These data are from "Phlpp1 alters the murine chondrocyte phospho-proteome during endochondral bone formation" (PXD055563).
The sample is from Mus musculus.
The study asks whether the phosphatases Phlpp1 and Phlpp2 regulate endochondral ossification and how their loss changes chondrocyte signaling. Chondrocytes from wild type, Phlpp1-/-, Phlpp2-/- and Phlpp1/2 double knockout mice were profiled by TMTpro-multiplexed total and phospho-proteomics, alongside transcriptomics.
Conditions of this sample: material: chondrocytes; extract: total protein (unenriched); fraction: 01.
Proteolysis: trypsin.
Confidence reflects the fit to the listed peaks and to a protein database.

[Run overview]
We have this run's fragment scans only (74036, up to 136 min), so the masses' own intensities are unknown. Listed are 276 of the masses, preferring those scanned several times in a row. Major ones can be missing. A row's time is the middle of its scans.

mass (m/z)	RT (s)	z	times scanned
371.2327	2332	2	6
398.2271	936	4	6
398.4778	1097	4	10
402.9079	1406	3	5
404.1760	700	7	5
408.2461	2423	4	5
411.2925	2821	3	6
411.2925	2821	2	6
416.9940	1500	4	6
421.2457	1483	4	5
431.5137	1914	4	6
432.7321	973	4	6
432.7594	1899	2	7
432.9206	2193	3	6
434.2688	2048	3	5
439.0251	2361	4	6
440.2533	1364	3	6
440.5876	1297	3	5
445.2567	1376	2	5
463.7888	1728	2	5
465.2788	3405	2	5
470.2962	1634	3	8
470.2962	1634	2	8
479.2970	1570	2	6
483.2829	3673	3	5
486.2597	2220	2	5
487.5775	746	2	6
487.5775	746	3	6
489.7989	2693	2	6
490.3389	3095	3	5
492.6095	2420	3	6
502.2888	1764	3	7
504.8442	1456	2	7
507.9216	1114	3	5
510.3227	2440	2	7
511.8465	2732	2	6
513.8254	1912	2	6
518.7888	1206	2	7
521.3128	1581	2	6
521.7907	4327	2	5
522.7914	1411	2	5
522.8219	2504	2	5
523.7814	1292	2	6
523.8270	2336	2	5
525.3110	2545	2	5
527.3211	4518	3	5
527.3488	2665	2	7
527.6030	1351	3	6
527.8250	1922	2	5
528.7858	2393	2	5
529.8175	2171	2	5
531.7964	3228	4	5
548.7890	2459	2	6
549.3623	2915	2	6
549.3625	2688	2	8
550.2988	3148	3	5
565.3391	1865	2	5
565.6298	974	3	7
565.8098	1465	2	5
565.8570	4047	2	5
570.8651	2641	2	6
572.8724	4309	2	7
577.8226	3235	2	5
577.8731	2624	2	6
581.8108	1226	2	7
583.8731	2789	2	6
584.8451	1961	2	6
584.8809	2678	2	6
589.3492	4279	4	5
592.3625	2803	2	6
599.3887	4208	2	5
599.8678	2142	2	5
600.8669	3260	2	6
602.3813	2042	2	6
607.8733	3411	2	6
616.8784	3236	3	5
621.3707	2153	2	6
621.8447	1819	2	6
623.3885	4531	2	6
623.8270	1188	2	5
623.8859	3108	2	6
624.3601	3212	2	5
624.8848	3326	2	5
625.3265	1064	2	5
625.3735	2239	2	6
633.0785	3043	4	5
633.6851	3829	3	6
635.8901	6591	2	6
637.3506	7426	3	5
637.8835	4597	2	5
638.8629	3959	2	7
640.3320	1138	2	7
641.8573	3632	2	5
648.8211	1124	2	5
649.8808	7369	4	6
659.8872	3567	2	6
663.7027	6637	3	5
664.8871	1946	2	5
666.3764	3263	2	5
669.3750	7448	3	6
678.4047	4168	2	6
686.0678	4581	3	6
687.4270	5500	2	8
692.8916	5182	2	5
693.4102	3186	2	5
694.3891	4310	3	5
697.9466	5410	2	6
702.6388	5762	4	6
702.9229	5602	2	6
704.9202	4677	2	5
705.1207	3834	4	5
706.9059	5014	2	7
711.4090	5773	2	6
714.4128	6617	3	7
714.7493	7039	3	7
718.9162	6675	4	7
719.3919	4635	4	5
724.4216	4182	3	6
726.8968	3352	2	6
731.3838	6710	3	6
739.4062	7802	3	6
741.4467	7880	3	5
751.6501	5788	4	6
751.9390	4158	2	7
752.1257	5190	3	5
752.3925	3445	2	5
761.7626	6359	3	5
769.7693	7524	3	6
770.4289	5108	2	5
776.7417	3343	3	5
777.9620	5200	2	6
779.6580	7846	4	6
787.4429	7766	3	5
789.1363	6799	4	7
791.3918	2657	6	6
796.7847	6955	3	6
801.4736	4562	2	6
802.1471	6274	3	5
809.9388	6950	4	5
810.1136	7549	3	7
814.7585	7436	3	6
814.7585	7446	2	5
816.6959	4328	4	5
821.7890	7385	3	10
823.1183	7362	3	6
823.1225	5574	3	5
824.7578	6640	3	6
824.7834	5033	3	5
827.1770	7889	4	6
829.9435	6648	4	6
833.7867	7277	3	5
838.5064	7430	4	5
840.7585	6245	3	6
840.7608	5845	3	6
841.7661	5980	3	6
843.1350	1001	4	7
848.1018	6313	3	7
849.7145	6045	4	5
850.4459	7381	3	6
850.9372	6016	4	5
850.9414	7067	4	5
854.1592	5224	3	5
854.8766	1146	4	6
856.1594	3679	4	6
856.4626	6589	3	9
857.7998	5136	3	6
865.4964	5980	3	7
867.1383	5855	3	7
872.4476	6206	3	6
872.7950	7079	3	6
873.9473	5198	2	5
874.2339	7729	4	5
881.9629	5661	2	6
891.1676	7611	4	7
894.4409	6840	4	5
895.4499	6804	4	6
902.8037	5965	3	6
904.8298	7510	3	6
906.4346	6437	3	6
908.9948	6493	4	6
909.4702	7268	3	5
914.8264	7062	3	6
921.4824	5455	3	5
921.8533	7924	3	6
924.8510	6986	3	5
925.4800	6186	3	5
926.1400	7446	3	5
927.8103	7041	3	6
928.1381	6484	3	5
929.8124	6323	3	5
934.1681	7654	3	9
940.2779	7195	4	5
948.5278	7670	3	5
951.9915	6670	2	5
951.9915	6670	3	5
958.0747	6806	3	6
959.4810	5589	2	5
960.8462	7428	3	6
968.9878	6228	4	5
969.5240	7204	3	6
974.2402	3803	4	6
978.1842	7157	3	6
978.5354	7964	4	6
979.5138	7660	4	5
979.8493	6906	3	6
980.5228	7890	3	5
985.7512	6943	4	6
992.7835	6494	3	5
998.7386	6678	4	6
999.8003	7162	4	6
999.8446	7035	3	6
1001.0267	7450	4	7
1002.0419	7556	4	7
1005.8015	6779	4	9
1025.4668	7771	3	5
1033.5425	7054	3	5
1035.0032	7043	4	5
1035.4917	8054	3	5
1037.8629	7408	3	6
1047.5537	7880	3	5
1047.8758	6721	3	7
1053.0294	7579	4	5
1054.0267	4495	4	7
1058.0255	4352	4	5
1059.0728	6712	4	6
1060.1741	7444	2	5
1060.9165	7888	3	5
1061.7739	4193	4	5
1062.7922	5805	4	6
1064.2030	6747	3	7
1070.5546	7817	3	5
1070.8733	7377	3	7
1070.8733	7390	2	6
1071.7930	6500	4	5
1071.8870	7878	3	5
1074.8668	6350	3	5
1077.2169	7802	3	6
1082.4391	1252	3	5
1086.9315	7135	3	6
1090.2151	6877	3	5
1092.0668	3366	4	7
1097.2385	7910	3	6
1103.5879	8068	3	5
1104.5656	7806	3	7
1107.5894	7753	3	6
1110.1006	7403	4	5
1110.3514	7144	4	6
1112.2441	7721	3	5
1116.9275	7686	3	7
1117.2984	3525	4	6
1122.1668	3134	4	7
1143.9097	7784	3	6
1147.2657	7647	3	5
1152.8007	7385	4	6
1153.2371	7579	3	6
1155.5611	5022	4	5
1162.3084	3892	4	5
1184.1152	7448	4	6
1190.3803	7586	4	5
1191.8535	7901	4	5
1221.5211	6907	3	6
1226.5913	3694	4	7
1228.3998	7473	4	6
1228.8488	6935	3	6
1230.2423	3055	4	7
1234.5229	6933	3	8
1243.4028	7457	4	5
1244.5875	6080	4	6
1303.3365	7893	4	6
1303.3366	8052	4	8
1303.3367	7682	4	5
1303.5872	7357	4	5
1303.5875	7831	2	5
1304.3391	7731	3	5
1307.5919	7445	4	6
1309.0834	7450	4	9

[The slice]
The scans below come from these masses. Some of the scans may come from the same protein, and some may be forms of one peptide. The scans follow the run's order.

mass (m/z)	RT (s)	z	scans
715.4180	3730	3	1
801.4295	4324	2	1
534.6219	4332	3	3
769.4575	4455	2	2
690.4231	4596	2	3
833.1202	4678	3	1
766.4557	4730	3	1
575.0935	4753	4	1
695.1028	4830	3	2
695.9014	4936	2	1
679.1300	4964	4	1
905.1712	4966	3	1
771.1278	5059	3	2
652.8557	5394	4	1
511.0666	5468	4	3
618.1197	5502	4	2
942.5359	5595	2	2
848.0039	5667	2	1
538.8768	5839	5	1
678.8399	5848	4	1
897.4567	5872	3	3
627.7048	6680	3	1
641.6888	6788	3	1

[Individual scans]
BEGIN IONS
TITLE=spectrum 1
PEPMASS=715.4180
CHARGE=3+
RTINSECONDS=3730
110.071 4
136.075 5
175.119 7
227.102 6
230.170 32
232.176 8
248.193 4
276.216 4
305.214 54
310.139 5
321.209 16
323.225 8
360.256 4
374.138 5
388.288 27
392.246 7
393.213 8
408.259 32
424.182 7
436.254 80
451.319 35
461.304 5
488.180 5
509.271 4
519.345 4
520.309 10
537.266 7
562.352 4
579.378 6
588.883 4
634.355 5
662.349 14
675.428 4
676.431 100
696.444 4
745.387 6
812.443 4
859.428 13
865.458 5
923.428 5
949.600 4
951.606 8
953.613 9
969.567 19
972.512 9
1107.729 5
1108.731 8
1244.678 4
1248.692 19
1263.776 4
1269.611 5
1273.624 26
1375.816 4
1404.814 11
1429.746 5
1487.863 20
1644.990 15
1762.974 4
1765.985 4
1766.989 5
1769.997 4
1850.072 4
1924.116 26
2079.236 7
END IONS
Fragment ions: y1 +K(tmtpro) at 451.319; y2 +Q at 579.378; y3 +P at 676.431; y4 +K(tmtpro) at 1108.731; b1 +(tmtpro)-M at 436.254; b3 +PE at 662.349; b5 +M(ox)N at 923.428; y2-NH3 at 562.352; y9-CH4SO at 1644.990; b4-CH4SO at 745.387; b5-CH4SO at 859.428; b6-CH4SO at 972.512; b7-CH4SO at 1404.814; a1 at 408.259; a3 at 634.355; int PEM(ox) at 374.138; int PEM(ox)N at 488.180; intact tag at 305.214
Peptide matches: {"(tmtpro)-MPEM(ox)NIK(tmtpro)PQK(tmtpro)": "99%"}
Source protein: AHNAK nucleoprotein (Ahnak, E9Q616)

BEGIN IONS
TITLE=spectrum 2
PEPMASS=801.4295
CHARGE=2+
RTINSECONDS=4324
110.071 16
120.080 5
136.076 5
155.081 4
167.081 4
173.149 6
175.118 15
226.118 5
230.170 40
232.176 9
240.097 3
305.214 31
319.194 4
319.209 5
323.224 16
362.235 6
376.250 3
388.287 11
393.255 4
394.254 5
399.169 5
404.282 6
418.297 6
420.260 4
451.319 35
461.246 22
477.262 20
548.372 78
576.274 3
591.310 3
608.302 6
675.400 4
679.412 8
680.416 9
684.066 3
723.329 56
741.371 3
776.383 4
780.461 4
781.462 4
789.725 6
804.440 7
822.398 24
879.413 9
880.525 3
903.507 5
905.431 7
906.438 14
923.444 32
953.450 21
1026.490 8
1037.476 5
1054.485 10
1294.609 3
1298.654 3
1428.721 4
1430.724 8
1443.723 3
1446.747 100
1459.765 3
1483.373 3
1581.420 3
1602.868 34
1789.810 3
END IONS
Fragment ions: y1 +K(tmtpro) at 451.319; y2 +P at 548.372; y3 +M at 679.412; y4 +T at 780.461; b1 +(tmtpro)-G at 362.235; b2 +D at 477.262; b3 +M at 608.302; b4 +D at 723.329; b5 +V at 822.398; b6 +T at 923.444; b7 +M at 1054.485; b6-H2O at 905.431; a7 at 1026.490; intact tag at 305.214
Peptide matches: {"(tmtpro)-GDMDVTMPK(tmtpro)": "99%"}
Source protein: AHNAK nucleoprotein (Ahnak, E9Q616)

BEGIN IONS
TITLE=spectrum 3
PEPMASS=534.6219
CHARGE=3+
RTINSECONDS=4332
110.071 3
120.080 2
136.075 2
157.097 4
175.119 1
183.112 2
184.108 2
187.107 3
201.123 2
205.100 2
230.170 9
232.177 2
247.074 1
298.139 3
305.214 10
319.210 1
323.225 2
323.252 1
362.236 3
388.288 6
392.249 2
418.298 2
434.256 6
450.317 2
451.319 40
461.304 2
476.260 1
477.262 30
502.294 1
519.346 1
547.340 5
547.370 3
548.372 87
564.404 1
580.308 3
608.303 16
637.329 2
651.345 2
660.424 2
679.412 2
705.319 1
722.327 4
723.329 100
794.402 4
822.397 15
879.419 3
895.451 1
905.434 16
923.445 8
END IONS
The same neutral mass as scan 2, in a different charge state and at about the same time. Recurring here: scan 2's b2, b3, b4, b5, b6, y1, y2 and y3.
Fragment ions: y1 +K(tmtpro) at 451.319; y2 +P at 548.372; y3 +M at 679.412; b1 +(tmtpro)-G at 362.236; b2 +D at 477.262; b3 +M at 608.303; b4 +D at 723.329; b5 +V at 822.397; b6 +T at 923.445; b4-H2O at 705.319; b6-H2O at 905.434; a3 at 580.308; a5 at 794.402; a6 at 895.451; int VT-H2O at 183.112; int VT at 201.123; int DM at 247.074; intact tag at 305.214
Peptide matches: {"(tmtpro)-GDMDVTMPK(tmtpro)": "99%"}
Source protein: AHNAK nucleoprotein (Ahnak, E9Q616)

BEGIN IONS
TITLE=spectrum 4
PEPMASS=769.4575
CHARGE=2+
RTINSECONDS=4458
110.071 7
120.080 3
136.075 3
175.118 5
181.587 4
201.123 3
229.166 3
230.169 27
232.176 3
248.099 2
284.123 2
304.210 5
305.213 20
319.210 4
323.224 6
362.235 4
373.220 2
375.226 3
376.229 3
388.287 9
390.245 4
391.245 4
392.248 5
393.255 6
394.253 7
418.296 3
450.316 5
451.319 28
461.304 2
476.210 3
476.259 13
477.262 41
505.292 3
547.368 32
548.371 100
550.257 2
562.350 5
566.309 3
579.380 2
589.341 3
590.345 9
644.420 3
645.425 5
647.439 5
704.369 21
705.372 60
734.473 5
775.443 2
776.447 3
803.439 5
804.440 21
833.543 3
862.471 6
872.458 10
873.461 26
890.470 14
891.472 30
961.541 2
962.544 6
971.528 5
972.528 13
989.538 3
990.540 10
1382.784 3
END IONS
Fragment ions: y1 +K(tmtpro) at 451.319; y2 +P at 548.371; y3 +V at 647.439; y4 +S at 734.473; y5 +V at 833.543; b1 +(tmtpro)-G at 362.235; b2 +D at 477.262; b3 +I at 590.345; b4 +D at 705.372; b5 +V at 804.440; b6 +S at 891.472; b7 +V at 990.540; b6-H2O at 873.461; b7-H2O at 972.528; a3 at 562.350; a5 at 776.447; a7 at 962.544; intact tag at 305.213
Peptide matches: {"(tmtpro)-GDIDVSVPK(tmtpro)": "99%"}
Source protein: AHNAK nucleoprotein (Ahnak, E9Q616)

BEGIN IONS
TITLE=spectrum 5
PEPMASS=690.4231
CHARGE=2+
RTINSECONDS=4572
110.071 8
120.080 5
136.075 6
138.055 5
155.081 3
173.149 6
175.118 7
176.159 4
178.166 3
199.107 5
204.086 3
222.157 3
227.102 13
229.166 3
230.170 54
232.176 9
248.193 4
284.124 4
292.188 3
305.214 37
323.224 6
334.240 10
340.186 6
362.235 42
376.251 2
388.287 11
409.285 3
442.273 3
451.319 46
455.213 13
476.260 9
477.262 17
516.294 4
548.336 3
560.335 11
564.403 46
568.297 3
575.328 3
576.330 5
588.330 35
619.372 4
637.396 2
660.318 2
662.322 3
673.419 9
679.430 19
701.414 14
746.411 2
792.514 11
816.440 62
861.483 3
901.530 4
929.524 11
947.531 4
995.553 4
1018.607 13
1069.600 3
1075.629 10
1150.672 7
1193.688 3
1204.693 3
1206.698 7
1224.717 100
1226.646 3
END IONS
Fragment ions: y1 +K(tmtpro) at 451.319; y2 +L at 564.403; y3 +D at 679.430; y4 +L at 792.514; y6 +PE at 1018.607; b1 +(tmtpro)-G at 362.235; b3 +PE at 588.330; b4 +L at 701.414; b5 +D at 816.440; b6 +L at 929.524; a1 at 334.240; a3 at 560.335; a4 at 673.419; a6 at 901.530; int PE-CO at 199.107; int PE at 227.102; int PEL at 340.186; int PELD at 455.213; int PELDL at 568.297; intact tag at 305.214
Peptide matches: {"(tmtpro)-GPELDLK(tmtpro)": "98%"}
Source protein: AHNAK nucleoprotein (Ahnak, E9Q616)

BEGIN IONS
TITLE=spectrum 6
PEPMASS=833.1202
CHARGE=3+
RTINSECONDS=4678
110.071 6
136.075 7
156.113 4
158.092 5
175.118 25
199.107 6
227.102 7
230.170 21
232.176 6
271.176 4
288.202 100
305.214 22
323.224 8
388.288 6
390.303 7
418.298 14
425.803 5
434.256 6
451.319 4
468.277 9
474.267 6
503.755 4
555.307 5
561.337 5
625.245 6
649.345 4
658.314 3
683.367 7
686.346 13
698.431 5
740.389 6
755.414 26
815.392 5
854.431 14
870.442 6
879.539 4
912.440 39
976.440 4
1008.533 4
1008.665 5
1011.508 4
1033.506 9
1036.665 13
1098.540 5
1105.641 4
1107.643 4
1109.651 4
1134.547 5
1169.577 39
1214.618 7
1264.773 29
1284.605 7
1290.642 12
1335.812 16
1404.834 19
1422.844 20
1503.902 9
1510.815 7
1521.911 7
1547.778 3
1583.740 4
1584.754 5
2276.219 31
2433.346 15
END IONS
Fragment ions: y1 +R at 175.118; y2 +L at 288.202; y4 +AD at 474.267; y8 at 976.440; b1 +(tmtpro)-L at 418.298; b2²⁺ +K(tmtpro) at 425.803; b4 +GE at 1036.665; b6 +ID at 1264.773; b7 +A at 1335.812; b8 +S at 1422.844; b9 +V at 1521.911; y1-NH3 at 158.092; y2-NH3 at 271.176; y6-CH4SO at 686.346; y7-CH4SO at 815.392; y8-CH4SO at 912.440; y9-CH4SO at 1011.508; y10-CH4SO at 1098.540; y11-CH4SO at 1169.577; y12-CH4SO at 1284.605; b8-H2O at 1404.834; b9-H2O at 1503.902; a1 at 390.303; a4 at 1008.665; intact tag at 305.214
Peptide matches: {"(tmtpro)-LK(tmtpro)GEIDASVPEM(ox)EADLR": "99%"}
Source protein: AHNAK nucleoprotein (Ahnak, E9Q616)

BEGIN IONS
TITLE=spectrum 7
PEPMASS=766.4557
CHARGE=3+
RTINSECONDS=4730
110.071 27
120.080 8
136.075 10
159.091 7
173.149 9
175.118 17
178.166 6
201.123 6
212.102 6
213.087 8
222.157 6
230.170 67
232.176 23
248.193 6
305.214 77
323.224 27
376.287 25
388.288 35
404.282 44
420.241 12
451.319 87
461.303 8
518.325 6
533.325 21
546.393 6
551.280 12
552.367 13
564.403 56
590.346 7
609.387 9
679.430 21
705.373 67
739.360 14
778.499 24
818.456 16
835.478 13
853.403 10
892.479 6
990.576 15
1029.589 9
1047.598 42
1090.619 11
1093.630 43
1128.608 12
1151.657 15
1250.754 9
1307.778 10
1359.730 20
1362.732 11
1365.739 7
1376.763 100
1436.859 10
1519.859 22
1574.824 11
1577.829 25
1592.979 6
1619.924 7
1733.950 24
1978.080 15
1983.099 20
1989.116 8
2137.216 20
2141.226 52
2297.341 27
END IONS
Fragment ions: y1 +K(tmtpro) at 451.319; y2 +I at 564.403; y3 +D at 679.430; y4 +V at 778.499; y6 +PD at 990.576; y7 +G at 1047.598; y9 +LK(tmtpro) at 1592.979; b1 +(tmtpro)-V at 404.282; b2 +E at 533.325; b3 +G at 590.346; b4 +D at 705.373; b5 +L at 818.456; b6 +K(tmtpro) at 1250.754; b7 +G at 1307.778; b9 +PD at 1519.859; b11 +VD at 1733.950; y2-H2O at 546.393; y7-H2O at 1029.589; a1 at 376.287; prec at 2297.341; intact tag at 305.214
Peptide matches: {"(tmtpro)-VEGDLK(tmtpro)GPDVDIK(tmtpro)": "99%"}
Source protein: AHNAK nucleoprotein (Ahnak, E9Q616)

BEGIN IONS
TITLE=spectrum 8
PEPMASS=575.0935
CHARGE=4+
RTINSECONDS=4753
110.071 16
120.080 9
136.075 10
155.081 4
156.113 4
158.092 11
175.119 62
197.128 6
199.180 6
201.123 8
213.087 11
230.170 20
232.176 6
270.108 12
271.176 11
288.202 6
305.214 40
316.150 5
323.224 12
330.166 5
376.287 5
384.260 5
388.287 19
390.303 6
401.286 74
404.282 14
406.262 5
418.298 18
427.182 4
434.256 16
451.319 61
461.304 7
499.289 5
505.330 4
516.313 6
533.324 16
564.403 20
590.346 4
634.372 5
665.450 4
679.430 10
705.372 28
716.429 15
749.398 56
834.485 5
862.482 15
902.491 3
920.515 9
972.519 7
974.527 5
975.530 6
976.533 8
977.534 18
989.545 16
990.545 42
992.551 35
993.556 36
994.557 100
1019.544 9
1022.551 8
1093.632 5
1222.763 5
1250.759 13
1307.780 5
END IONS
Same neutral mass as scan 7, at another charge and at about the same time. Shared peaks include scan 7's b2, b3, b4, b6, b7, y1, y2 and y3.
Fragment ions: y1 +K(tmtpro) at 451.319; y2 +I at 564.403; y3 +D at 679.430; b1 +(tmtpro)-V at 404.282; b2 +E at 533.324; b3 +G at 590.346; b4 +D at 705.372; b6 +LK(tmtpro) at 1250.759; b7 +G at 1307.780; a1 at 376.287; a2 at 505.330; a6 at 1222.763; intact tag at 305.214
Peptide matches: {"(tmtpro)-VEGDLK(tmtpro)GPDVDIK(tmtpro)": "99%"}
Source protein: AHNAK nucleoprotein (Ahnak, E9Q616)

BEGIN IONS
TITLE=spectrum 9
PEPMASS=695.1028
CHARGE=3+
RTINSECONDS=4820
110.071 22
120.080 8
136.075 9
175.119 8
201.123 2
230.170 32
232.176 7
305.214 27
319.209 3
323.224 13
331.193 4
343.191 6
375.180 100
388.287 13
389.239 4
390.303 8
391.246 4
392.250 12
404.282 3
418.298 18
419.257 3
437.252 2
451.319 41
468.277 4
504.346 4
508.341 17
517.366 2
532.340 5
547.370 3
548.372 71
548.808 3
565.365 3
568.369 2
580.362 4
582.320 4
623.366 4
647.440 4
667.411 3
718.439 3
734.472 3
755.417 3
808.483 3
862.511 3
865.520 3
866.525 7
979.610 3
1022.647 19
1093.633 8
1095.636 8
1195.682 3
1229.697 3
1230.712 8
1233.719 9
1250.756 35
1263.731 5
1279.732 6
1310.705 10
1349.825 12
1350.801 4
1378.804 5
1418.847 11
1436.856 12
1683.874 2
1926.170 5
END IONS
Compared with scan 4, this peptide measures about 545.39 Da heavier. Shared peaks include that scan's y1, y2, y3 and y4. Moved by the same mass: scan 4's b2 to 1022.647 (b4 here), b4 to 1250.756 (b6 here), b5 to 1349.825 (b7 here), b6 to 1436.856 (b8 here).
Fragment ions: y1 +K(tmtpro) at 451.319; y2 +P at 548.372; y3 +V at 647.440; y4 +S at 734.472; b1 +(tmtpro)-I at 418.298; b4 +K(tmtpro)GD at 1022.647; b5²⁺ +I at 568.369; b6 +D at 1250.756; b7 +V at 1349.825; b8 +S at 1436.856; b8-H2O at 1418.847; b10-NH3²⁺ at 808.483; a1 at 390.303; int K(tmtpro)GDI at 718.439; intact tag at 305.214
Peptide matches: {"(tmtpro)-IK(tmtpro)GDIDVSVPK(tmtpro)": "99%"}
Source protein: AHNAK nucleoprotein (Ahnak, E9Q616)

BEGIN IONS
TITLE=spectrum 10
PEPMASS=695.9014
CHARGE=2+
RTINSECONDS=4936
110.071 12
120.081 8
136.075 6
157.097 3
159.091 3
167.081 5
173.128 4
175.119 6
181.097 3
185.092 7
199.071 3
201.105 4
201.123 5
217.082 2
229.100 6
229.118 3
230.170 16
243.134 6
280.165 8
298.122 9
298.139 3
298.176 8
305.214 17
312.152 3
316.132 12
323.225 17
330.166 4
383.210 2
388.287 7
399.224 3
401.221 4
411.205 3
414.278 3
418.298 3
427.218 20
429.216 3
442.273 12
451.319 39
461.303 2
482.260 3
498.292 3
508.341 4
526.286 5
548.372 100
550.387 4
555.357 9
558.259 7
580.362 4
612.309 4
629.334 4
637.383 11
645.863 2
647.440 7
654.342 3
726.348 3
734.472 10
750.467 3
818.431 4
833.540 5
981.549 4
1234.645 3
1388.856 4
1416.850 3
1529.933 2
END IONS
Fragment ions: y1 +K(tmtpro) at 451.319; y2 +P at 548.372; y3 +V at 647.440; y4 +S at 734.472; y5 +V at 833.540; b2 +MP at 229.100; b3 +S at 316.132; b4 +L at 429.216; b5 +E at 558.259; b3-H2O at 298.122; b4-H2O at 411.205; b7-H2O at 726.348; a2 at 201.105; a4 at 401.221; int PS-CO at 157.097; int PS-H2O at 167.081; int SL-CO at 173.128; int PS at 185.092; int SL at 201.123; int EV at 229.118; int LE at 243.134; int PSL-H2O at 280.165; int PSL at 298.176; int SLE-H2O at 312.152; int SLE at 330.166; int PSLE at 427.218; int PSLEV at 526.286; intact tag at 305.214
Peptide matches: {"MPSLEVSVPK(tmtpro)": "99%"}
Source protein: AHNAK nucleoprotein (Ahnak, E9Q616)

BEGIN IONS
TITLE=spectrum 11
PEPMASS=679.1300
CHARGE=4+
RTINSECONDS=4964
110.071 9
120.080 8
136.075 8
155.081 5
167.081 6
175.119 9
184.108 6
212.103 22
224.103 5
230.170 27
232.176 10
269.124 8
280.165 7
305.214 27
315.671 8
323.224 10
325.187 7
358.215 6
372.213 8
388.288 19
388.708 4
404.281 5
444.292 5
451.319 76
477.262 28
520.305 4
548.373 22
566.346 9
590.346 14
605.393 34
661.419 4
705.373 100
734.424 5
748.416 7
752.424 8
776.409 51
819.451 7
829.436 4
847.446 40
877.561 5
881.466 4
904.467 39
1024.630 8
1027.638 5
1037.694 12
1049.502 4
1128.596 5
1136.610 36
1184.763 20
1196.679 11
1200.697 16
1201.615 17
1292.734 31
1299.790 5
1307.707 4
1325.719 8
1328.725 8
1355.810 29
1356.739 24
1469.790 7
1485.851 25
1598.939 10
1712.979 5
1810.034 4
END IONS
Fragment ions: y1 +K(tmtpro) at 451.319; y2 +P at 548.373; y3 +G at 605.393; y4 +K(tmtpro) at 1037.694; y5 +F at 1184.763; y6 +D at 1299.790; y8 +EG at 1485.851; y9 +L at 1598.939; y10 +N at 1712.979; y11 +P at 1810.034; b2 +(tmtpro)-GD at 477.262; b3 +L at 590.346; b4 +D at 705.373; b5 +A at 776.409; b6 +A at 847.446; b7 +G at 904.467; y8-H2O²⁺ at 734.424; b6-H2O at 829.436; a5 at 748.416; a6 at 819.451; int GP at 155.081; int PN-CO at 184.108; int PN at 212.103; int GPN at 269.124; int PNL at 325.187; int GDFK(tmtpro) at 752.424; F immonium at 120.080; intact tag at 305.214
Peptide matches: {"(tmtpro)-GDLDAAGPNLEGDFK(tmtpro)GPK(tmtpro)": "99%"}
Source protein: AHNAK nucleoprotein (Ahnak, E9Q616)

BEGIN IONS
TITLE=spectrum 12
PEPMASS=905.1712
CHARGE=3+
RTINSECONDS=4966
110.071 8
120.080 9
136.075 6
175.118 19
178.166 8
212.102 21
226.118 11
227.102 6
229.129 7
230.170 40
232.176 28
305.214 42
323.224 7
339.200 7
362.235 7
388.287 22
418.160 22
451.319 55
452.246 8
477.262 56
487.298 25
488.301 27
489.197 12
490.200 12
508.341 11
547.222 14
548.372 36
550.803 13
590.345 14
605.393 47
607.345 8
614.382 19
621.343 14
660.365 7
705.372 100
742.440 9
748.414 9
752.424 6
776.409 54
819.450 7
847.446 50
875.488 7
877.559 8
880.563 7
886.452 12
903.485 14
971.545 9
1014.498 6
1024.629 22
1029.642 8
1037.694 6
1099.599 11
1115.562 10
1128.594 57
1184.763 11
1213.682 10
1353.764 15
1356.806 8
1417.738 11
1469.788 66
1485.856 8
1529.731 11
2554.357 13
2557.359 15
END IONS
The same neutral mass as scan 11, at another charge and at about the same time. Shared peaks include that scan's b5, b6, y1, y2, y3, y4, y5 and y8.
Fragment ions: y1 +K(tmtpro) at 451.319; y2 +P at 548.372; y3 +G at 605.393; y4 +K(tmtpro) at 1037.694; y5 +F at 1184.763; y7 +GD at 1356.806; y8 +E at 1485.856; b1 +(tmtpro)-G at 362.235; b2 +D at 477.262; b3 +L at 590.345; b4 +D at 705.372; b5 +A at 776.409; b6 +A at 847.446; b9 +GPN at 1115.562; b13 at 1529.731; b7-H2O at 886.452; a5 at 748.414; a6 at 819.450; int PN at 212.102; int AGP at 226.118; int GDFK(tmtpro) at 752.424; F immonium at 120.080; intact tag at 305.214
Peptide matches: {"(tmtpro)-GDLDAAGPNLEGDFK(tmtpro)GPK(tmtpro)": "99%"}
Source protein: AHNAK nucleoprotein (Ahnak, E9Q616)
Further peaks fit a co-eluting peptide: (tmtpro)-RSEPEPQILDFQTQQYK(tmtpro) [z=3] - y2 at 614.382; y3 at 742.440; b5 at 903.485; y5 at 971.545; y6 at 1099.599; b7 at 1128.594; b10 at 1469.788

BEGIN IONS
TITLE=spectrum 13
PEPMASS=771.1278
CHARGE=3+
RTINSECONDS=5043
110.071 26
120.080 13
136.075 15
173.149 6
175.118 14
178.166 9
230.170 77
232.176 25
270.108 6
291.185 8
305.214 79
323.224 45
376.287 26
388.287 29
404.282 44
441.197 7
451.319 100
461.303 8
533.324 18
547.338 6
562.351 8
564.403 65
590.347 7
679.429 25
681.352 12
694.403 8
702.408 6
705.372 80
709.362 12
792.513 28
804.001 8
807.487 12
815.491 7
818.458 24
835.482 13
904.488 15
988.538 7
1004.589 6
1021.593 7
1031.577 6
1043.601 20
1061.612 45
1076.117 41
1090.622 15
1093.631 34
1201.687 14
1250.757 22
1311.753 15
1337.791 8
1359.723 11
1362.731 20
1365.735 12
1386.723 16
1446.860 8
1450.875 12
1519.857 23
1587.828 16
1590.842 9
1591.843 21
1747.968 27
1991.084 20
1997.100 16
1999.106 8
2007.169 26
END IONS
Fragment ions: y1 +K(tmtpro) at 451.319; y2 +I at 564.403; y3 +D at 679.429; y4 +I at 792.513; y6 +PD at 1004.589; y7 +G at 1061.612; y9²⁺ +LK(tmtpro) at 804.001; b1 +(tmtpro)-V at 404.282; b2 +E at 533.324; b3 +G at 590.347; b4 +D at 705.372; b5 +L at 818.458; b6 +K(tmtpro) at 1250.757; b9 +GPD at 1519.857; b11 +ID at 1747.968; y7-H2O at 1043.601; b8-NH3²⁺ at 694.403; a1 at 376.287; a3 at 562.351; int GPD at 270.108; int PDID at 441.197; int K(tmtpro)GPD at 702.408; intact tag at 305.214
Peptide matches: {"(tmtpro)-VEGDLK(tmtpro)GPDIDIK(tmtpro)": "99%"}
Source protein: AHNAK nucleoprotein (Ahnak, E9Q616)

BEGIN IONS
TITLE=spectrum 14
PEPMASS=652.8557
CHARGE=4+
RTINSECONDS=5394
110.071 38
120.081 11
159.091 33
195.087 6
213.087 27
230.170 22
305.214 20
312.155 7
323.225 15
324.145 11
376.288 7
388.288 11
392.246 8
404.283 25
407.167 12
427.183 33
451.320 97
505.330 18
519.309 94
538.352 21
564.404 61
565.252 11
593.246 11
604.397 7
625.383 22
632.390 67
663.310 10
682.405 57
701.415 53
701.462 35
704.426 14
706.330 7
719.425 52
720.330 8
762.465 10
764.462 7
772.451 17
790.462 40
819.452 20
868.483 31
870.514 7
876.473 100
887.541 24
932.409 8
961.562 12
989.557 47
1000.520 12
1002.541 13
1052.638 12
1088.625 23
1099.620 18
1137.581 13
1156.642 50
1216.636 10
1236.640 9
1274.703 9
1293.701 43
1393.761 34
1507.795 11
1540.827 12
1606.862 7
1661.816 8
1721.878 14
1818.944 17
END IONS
Fragment ions: y1 +K(tmtpro) at 451.320; y2 +L at 564.404; y3 +H at 701.462; y4 +W at 887.541; y6 +PD at 1099.620; y7 +G at 1156.642; y8 +H at 1293.701; y10 +DV at 1507.795; y13 +PDV at 1818.944; b1 +(tmtpro)-V at 404.283; b2 +D at 519.309; b3 +I at 632.390; b4 +S at 719.425; b5 +A at 790.462; b7 +PD at 1002.541; b9 +VD at 1216.636; b14 at 1721.878; y4-NH3 at 870.514; b4-H2O at 701.415; b5-H2O at 772.451; a1 at 376.288; a3 at 604.397; a5 at 762.465; int HG at 195.087; int PD at 213.087; int PDV at 312.155; int WH at 324.145; int HGPD at 407.167; int PDVD at 427.183; int PDVDVH at 663.310; H immonium at 110.071; W immonium at 159.091; intact tag at 305.214
Peptide matches: {"(tmtpro)-VDISAPDVDVHGPDWHLK(tmtpro)": "99%"}
Source protein: AHNAK nucleoprotein (Ahnak, E9Q616)

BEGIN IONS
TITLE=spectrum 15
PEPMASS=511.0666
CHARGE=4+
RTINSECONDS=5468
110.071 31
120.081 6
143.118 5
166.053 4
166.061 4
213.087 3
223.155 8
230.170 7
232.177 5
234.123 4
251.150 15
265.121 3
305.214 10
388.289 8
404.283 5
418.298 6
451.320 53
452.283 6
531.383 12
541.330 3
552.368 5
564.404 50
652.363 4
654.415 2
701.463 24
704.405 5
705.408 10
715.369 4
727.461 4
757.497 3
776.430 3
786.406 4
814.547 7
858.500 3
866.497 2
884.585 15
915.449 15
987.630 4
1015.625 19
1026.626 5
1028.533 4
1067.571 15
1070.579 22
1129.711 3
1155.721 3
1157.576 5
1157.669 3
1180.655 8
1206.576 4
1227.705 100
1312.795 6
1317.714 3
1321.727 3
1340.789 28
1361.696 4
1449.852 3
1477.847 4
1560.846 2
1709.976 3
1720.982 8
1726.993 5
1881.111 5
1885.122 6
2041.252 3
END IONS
Fragment ions: y1 +K(tmtpro) at 451.320; y2 +L at 564.404; y3 +H at 701.463; y4 +L at 814.547; y6 +PD at 1026.626; y7 +M at 1157.669; b1 +(tmtpro)-F at 452.283; b2 +K(tmtpro) at 884.585; b3 +M at 1015.625; b5 +PD at 1227.705; b6 +L at 1340.789; b7 +H at 1477.847; a3 at 987.630; a6 at 1312.795; a7 at 1449.852; prec at 2041.252; int PD at 213.087; int LH-CO at 223.155; int LH at 251.150; int K(tmtpro)MPD at 776.430; H immonium at 110.071; F immonium at 120.081; intact tag at 305.214
Peptide matches: {"(tmtpro)-FK(tmtpro)MPDLHLK(tmtpro)": "99%"}
Source protein: AHNAK nucleoprotein (Ahnak, E9Q616)

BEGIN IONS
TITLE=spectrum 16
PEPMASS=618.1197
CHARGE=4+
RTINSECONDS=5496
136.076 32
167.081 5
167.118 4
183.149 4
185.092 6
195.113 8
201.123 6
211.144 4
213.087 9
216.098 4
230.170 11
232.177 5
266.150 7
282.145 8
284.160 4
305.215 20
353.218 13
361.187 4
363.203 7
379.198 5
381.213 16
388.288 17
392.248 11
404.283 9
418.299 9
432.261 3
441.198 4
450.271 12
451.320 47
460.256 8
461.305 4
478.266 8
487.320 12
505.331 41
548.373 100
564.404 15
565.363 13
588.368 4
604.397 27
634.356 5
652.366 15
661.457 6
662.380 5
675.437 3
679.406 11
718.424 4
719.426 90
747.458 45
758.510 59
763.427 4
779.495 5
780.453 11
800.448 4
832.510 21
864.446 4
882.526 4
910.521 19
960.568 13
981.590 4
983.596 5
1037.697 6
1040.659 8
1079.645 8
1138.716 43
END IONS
Fragment ions: no assignments
Peptide matches: none found

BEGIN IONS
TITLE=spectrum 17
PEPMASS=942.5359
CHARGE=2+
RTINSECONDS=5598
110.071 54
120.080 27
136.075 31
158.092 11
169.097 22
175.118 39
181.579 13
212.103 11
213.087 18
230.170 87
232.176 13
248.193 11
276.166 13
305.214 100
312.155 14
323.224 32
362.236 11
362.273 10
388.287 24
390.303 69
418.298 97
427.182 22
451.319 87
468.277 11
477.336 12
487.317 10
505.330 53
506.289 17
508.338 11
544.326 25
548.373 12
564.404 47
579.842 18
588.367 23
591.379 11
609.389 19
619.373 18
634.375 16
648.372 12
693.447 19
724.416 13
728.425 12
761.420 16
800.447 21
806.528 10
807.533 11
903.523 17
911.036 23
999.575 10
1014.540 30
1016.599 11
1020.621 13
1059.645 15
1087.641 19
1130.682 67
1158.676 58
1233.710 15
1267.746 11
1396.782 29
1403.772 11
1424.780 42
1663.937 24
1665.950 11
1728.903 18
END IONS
Fragment ions: y1 +K(tmtpro) at 451.319; y2 +L at 564.404; y3 +E at 693.447; y4 +L at 806.528; y6 +VD at 1020.621; b1 +(tmtpro)-I at 418.298; b2 +S at 505.330; b2-H2O at 487.317; b3-CH4SO at 588.367; b5-CH4SO at 800.447; b7-CH4SO at 1014.540; a1 at 390.303; a2 at 477.336; int PDV at 312.155; int PDVD at 427.182; intact tag at 305.214
Peptide matches: {"(tmtpro)-ISM(ox)PDVDLELK(tmtpro)": "99%"}
Source protein: AHNAK nucleoprotein (Ahnak, E9Q616)

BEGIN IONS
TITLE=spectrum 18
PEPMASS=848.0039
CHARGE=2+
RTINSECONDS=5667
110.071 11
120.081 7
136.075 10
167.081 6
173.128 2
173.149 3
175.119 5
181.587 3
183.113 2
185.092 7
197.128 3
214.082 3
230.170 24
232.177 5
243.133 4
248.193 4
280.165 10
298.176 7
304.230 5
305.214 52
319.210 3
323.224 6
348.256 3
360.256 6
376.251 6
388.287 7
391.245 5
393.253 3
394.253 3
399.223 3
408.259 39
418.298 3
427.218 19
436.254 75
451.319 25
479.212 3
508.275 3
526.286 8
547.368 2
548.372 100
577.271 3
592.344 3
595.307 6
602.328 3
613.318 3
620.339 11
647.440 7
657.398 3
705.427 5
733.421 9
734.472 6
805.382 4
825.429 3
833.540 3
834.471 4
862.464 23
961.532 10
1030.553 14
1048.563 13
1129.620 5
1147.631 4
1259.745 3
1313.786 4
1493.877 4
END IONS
Compared with scan 10, this peptide measures about 304.21 Da heavier. The peaks in common include that scan's y1, y2, y3, y4 and y5. Moved by the same mass: that scan's b3 to 620.339, b4 to 733.421, b5 to 862.464.
Fragment ions: y1 +K(tmtpro) at 451.319; y2 +P at 548.372; y3 +V at 647.440; y4 +S at 734.472; y5 +V at 833.540; y9 at 1259.745; b1 +(tmtpro)-M at 436.254; b3 +PS at 620.339; b4 +L at 733.421; b5 +E at 862.464; b6 +V at 961.532; b7 +S at 1048.563; b8 +V at 1147.631; b3-H2O at 602.328; b7-H2O at 1030.553; b8-H2O at 1129.620; a1 at 408.259; a3 at 592.344; a4 at 705.427; a5 at 834.471; int PS-H2O at 167.081; int PS at 185.092; int VP at 197.128; int LE at 243.133; int PSL-H2O at 280.165; int PSL at 298.176; int PSLE at 427.218; int PSLEV at 526.286; int PSLEVS at 613.318; intact tag at 305.214
Peptide matches: {"(tmtpro)-MPSLEVSVPK(tmtpro)": "99%"}
Source protein: AHNAK nucleoprotein (Ahnak, E9Q616)

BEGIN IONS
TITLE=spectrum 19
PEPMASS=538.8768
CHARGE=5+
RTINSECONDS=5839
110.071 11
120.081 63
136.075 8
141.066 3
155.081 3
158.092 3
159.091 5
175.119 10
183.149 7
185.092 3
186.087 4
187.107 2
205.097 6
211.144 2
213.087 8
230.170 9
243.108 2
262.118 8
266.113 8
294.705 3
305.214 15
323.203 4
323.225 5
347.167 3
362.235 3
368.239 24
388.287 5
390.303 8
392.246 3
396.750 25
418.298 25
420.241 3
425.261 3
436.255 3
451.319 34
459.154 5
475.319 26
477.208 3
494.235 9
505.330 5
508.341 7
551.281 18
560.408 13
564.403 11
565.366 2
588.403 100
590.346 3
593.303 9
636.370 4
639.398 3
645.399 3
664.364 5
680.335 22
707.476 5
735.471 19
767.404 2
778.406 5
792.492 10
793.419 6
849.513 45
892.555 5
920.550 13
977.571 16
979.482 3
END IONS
Fragment ions: y1 +K(tmtpro) at 451.319; y2 +L at 564.403; b1 +(tmtpro)-M at 436.255; b2 +D at 551.281; b3 +I at 664.364; b4 +N at 778.406; a3 at 636.370; H immonium at 110.071; W immonium at 159.091; intact tag at 305.214
Peptide matches: {"(tmtpro)-MDINAPDMDVQGPDWHLK(tmtpro)": "90%"}
Source protein: AHNAK nucleoprotein (Ahnak, E9Q616)

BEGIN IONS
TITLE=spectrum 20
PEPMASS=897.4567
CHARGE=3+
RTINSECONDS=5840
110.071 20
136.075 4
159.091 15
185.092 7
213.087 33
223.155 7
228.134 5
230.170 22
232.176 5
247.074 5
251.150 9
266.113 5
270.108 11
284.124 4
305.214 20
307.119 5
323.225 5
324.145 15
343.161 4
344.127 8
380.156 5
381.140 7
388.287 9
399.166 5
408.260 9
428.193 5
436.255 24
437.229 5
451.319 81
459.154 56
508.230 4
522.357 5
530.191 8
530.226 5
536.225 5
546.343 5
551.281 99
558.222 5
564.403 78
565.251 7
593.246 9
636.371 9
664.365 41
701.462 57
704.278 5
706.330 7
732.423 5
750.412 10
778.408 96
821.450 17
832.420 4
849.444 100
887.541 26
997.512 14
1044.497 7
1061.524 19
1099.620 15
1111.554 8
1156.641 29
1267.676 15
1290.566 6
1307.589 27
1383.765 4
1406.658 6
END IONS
The same neutral mass as scan 19, at another charge and at about the same time. Recurring here: that scan's b1, b2, b3, b4, y1 and y2.
Fragment ions: y1 +K(tmtpro) at 451.319; y2 +L at 564.403; y3 +H at 701.462; y4 +W at 887.541; y6 +PD at 1099.620; y7 +G at 1156.641; y9 +VQ at 1383.765; b1 +(tmtpro)-M at 436.255; b2 +D at 551.281; b3 +I at 664.365; b4 +N at 778.408; b5 +A at 849.444; b7 +PD at 1061.524; b9 +MD at 1307.589; b10 +V at 1406.658; y8-NH3 at 1267.676; b5-NH3 at 832.420; b7-NH3 at 1044.497; b9-NH3 at 1290.566; a1 at 408.260; a3 at 636.371; a4 at 750.412; a5 at 821.450; int PD-CO at 185.092; int PD at 213.087; int HL-CO at 223.155; int IN at 228.134; int DM at 247.074; int HL at 251.150; int GPD at 270.108; int APD at 284.124; int WH at 324.145; int DIN at 343.161; int PDM at 344.127; int PDW at 399.166; int WHL at 437.229; int PDMD at 459.154; int PDWH at 536.225; int PDMDV at 558.222; H immonium at 110.071; W immonium at 159.091; intact tag at 305.214
Peptide matches: {"(tmtpro)-MDINAPDMDVQGPDWHLK(tmtpro)": "99%"}
Source protein: AHNAK nucleoprotein (Ahnak, E9Q616)

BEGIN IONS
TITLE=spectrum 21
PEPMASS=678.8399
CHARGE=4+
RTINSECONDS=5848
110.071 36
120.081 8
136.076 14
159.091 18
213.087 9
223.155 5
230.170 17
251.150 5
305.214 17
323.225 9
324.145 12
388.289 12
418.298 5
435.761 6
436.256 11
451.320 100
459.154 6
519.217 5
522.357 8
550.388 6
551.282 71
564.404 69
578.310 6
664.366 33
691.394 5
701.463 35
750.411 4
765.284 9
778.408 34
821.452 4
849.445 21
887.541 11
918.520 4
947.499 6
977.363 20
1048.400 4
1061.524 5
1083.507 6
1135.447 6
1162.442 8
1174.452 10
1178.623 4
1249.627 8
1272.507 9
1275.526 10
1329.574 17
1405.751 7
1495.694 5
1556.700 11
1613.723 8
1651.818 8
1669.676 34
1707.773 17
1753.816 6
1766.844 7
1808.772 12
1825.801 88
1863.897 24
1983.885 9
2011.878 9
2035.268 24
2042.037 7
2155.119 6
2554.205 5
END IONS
Relative to scan 20, this peptide measures about 21.98 Da heavier. The peaks in common include that scan's b3, b4, b5, b7, y1, y2, y3 and y4. Shifted by that mass: scan 20's b9 to 1329.574.
Fragment ions: y1 +K(tmtpro) at 451.320; y2 +L at 564.404; y3 +H at 701.463; y4 +W at 887.541; y11 at 1651.818; y12 +D at 1766.844; y13 +P at 1863.897; b1 +(tmtpro)-M at 436.256; b2 +D at 551.282; b3 +I at 664.366; b4 +N at 778.408; b5 +A at 849.445; b7 +PD at 1061.524; b9 +MD(na) at 1329.574; b11 +VQ at 1556.700; b12 +G at 1613.723; b14 +PD at 1825.801; b15 +W at 2011.878; y4-NH3²⁺ at 435.761; b14-NH3 at 1808.772; a4 at 750.411; a5 at 821.452; a15 at 1983.885; int PD at 213.087; int HL-CO at 223.155; int HL at 251.150; int WH at 324.145; H immonium at 110.071; W immonium at 159.091; intact tag at 305.214
Peptide matches: {"(tmtpro)-MDINAPDMDVQGPDWHLK(tmtpro), carrying a sodium ion in place of a proton (+21.982 Da) at an undetermined site": "90%"}
Source protein: AHNAK nucleoprotein (Ahnak, E9Q616)

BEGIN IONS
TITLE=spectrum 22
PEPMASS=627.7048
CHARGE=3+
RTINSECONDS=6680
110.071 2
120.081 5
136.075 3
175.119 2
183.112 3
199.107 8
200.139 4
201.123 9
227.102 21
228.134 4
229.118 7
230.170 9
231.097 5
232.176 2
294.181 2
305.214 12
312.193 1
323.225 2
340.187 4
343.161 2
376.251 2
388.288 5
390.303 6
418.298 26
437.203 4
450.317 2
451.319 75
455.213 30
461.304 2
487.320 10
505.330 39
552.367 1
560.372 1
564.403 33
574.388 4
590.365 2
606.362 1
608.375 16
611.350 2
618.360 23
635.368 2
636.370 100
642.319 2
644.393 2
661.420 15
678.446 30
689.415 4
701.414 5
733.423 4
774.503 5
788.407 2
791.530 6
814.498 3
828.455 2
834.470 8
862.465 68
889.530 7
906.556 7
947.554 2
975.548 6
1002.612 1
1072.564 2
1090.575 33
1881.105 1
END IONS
Fragment ions: y1 +K(tmtpro) at 451.319; y2 +L at 564.403; y3 +N at 678.446; y4 +L at 791.530; y5 +D at 906.556; b1 +(tmtpro)-I at 418.298; b2 +S at 505.330; b3 +M at 636.370; b4 +P at 733.423; b5 +E at 862.465; b6 +I at 975.548; b7 +D at 1090.575; y3-NH3 at 661.420; y4-NH3 at 774.503; y5-NH3 at 889.530; y6-NH3 at 1002.612; b2-H2O at 487.320; b3-H2O at 618.360; b7-H2O at 1072.564; a1 at 390.303; a3 at 608.375; a5 at 834.470; a6 at 947.554; prec at 1881.105; int PE-CO at 199.107; int LN-CO at 200.139; int ID-CO at 201.123; int PE at 227.102; int LN at 228.134; int ID at 229.118; int PEI at 340.187; int DLN at 343.161; int PEID at 455.213; intact tag at 305.214
Peptide matches: {"(tmtpro)-ISMPEIDLNLK(tmtpro)": "99%"}
Source protein: AHNAK nucleoprotein (Ahnak, E9Q616)

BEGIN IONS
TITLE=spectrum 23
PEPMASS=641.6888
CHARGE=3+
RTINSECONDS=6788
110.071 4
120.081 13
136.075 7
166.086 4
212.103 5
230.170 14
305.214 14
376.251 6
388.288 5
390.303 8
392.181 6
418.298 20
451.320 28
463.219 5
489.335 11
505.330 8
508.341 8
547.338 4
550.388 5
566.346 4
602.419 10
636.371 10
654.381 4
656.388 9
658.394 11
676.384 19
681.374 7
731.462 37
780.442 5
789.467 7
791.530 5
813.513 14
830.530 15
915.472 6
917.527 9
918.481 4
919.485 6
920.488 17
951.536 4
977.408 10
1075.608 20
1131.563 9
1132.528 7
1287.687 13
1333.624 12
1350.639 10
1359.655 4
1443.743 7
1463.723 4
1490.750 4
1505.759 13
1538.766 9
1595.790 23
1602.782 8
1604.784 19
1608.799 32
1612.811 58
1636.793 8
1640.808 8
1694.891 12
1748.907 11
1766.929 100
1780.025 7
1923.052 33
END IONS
Fragment ions: y1 +K(tmtpro) at 451.320; y4 +LNL at 791.530; y6 +FD(na) at 1075.608; y8 +PD at 1287.687; y10 +SM at 1505.759; b1 +(tmtpro)-I at 418.298; b2 +S at 505.330; b3 +M at 636.371; b7 at 1132.528; b9 +LN at 1359.655; a1 at 390.303; prec at 1923.052; F immonium at 120.081; intact tag at 305.214
Peptide matches: {"(tmtpro)-ISMPDFDLNLK(tmtpro), carrying a sodium ion in place of a proton (+21.982 Da) at an undetermined site": "90%"}
Source protein: AHNAK nucleoprotein (Ahnak, E9Q616)

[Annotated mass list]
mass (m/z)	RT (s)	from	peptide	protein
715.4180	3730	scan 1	(tmtpro)-MPEM(ox)NIK(tmtpro)PQK(tmtpro)	Ahnak
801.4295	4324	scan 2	(tmtpro)-GDMDVTMPK(tmtpro)	Ahnak
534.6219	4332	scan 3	(tmtpro)-GDMDVTMPK(tmtpro)	Ahnak
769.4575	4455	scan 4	(tmtpro)-GDIDVSVPK(tmtpro)	Ahnak
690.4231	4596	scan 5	(tmtpro)-GPELDLK(tmtpro)	Ahnak
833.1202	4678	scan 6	(tmtpro)-LK(tmtpro)GEIDASVPEM(ox)EADLR	Ahnak
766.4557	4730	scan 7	(tmtpro)-VEGDLK(tmtpro)GPDVDIK(tmtpro)	Ahnak
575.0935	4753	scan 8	(tmtpro)-VEGDLK(tmtpro)GPDVDIK(tmtpro)	Ahnak
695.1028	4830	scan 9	(tmtpro)-IK(tmtpro)GDIDVSVPK(tmtpro)	Ahnak
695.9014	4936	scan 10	MPSLEVSVPK(tmtpro)	Ahnak
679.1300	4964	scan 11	(tmtpro)-GDLDAAGPNLEGDFK(tmtpro)GPK(tmtpro)	Ahnak
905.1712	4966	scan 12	(tmtpro)-GDLDAAGPNLEGDFK(tmtpro)GPK(tmtpro)	Ahnak
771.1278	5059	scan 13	(tmtpro)-VEGDLK(tmtpro)GPDIDIK(tmtpro)	Ahnak
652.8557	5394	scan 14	(tmtpro)-VDISAPDVDVHGPDWHLK(tmtpro)	Ahnak
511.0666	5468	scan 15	(tmtpro)-FK(tmtpro)MPDLHLK(tmtpro)	Ahnak
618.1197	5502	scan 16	unassigned	-
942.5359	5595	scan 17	(tmtpro)-ISM(ox)PDVDLELK(tmtpro)	Ahnak
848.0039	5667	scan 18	(tmtpro)-MPSLEVSVPK(tmtpro)	Ahnak
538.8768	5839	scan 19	(tmtpro)-MDINAPDMDVQGPDWHLK(tmtpro)	Ahnak
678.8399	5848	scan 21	(tmtpro)-MDINAPDMDVQGPDWHLK(tmtpro) + a sodium ion in place of a proton (+21.982 Da) (site open)	Ahnak
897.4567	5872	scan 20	(tmtpro)-MDINAPDMDVQGPDWHLK(tmtpro)	Ahnak
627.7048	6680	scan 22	(tmtpro)-ISMPEIDLNLK(tmtpro)	Ahnak
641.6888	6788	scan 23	(tmtpro)-ISMPDFDLNLK(tmtpro) and a sodium ion in place of a proton (+21.982 Da), position not fixed by the fragments	Ahnak

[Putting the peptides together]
- Scans 1, 2, 3, 4, 5, 6, 7, 8, 9, 10, 11, 12, 13, 14, 15, 17, 18, 19, 20, 21, 22 and 23: 16 peptides of AHNAK nucleoprotein (Ahnak, E9Q616). These scans cover residues 1343-1355, 1359-1376, 1562-1571, 1781-1789, 1907-1923, 2310-2320, 2327-2333, 2716-2728, 3021-3031, 3159-3176, 4023-4031, 4237-4247, 4412-4429, 4627-4637 and 4684-4693 of its 5656 residues.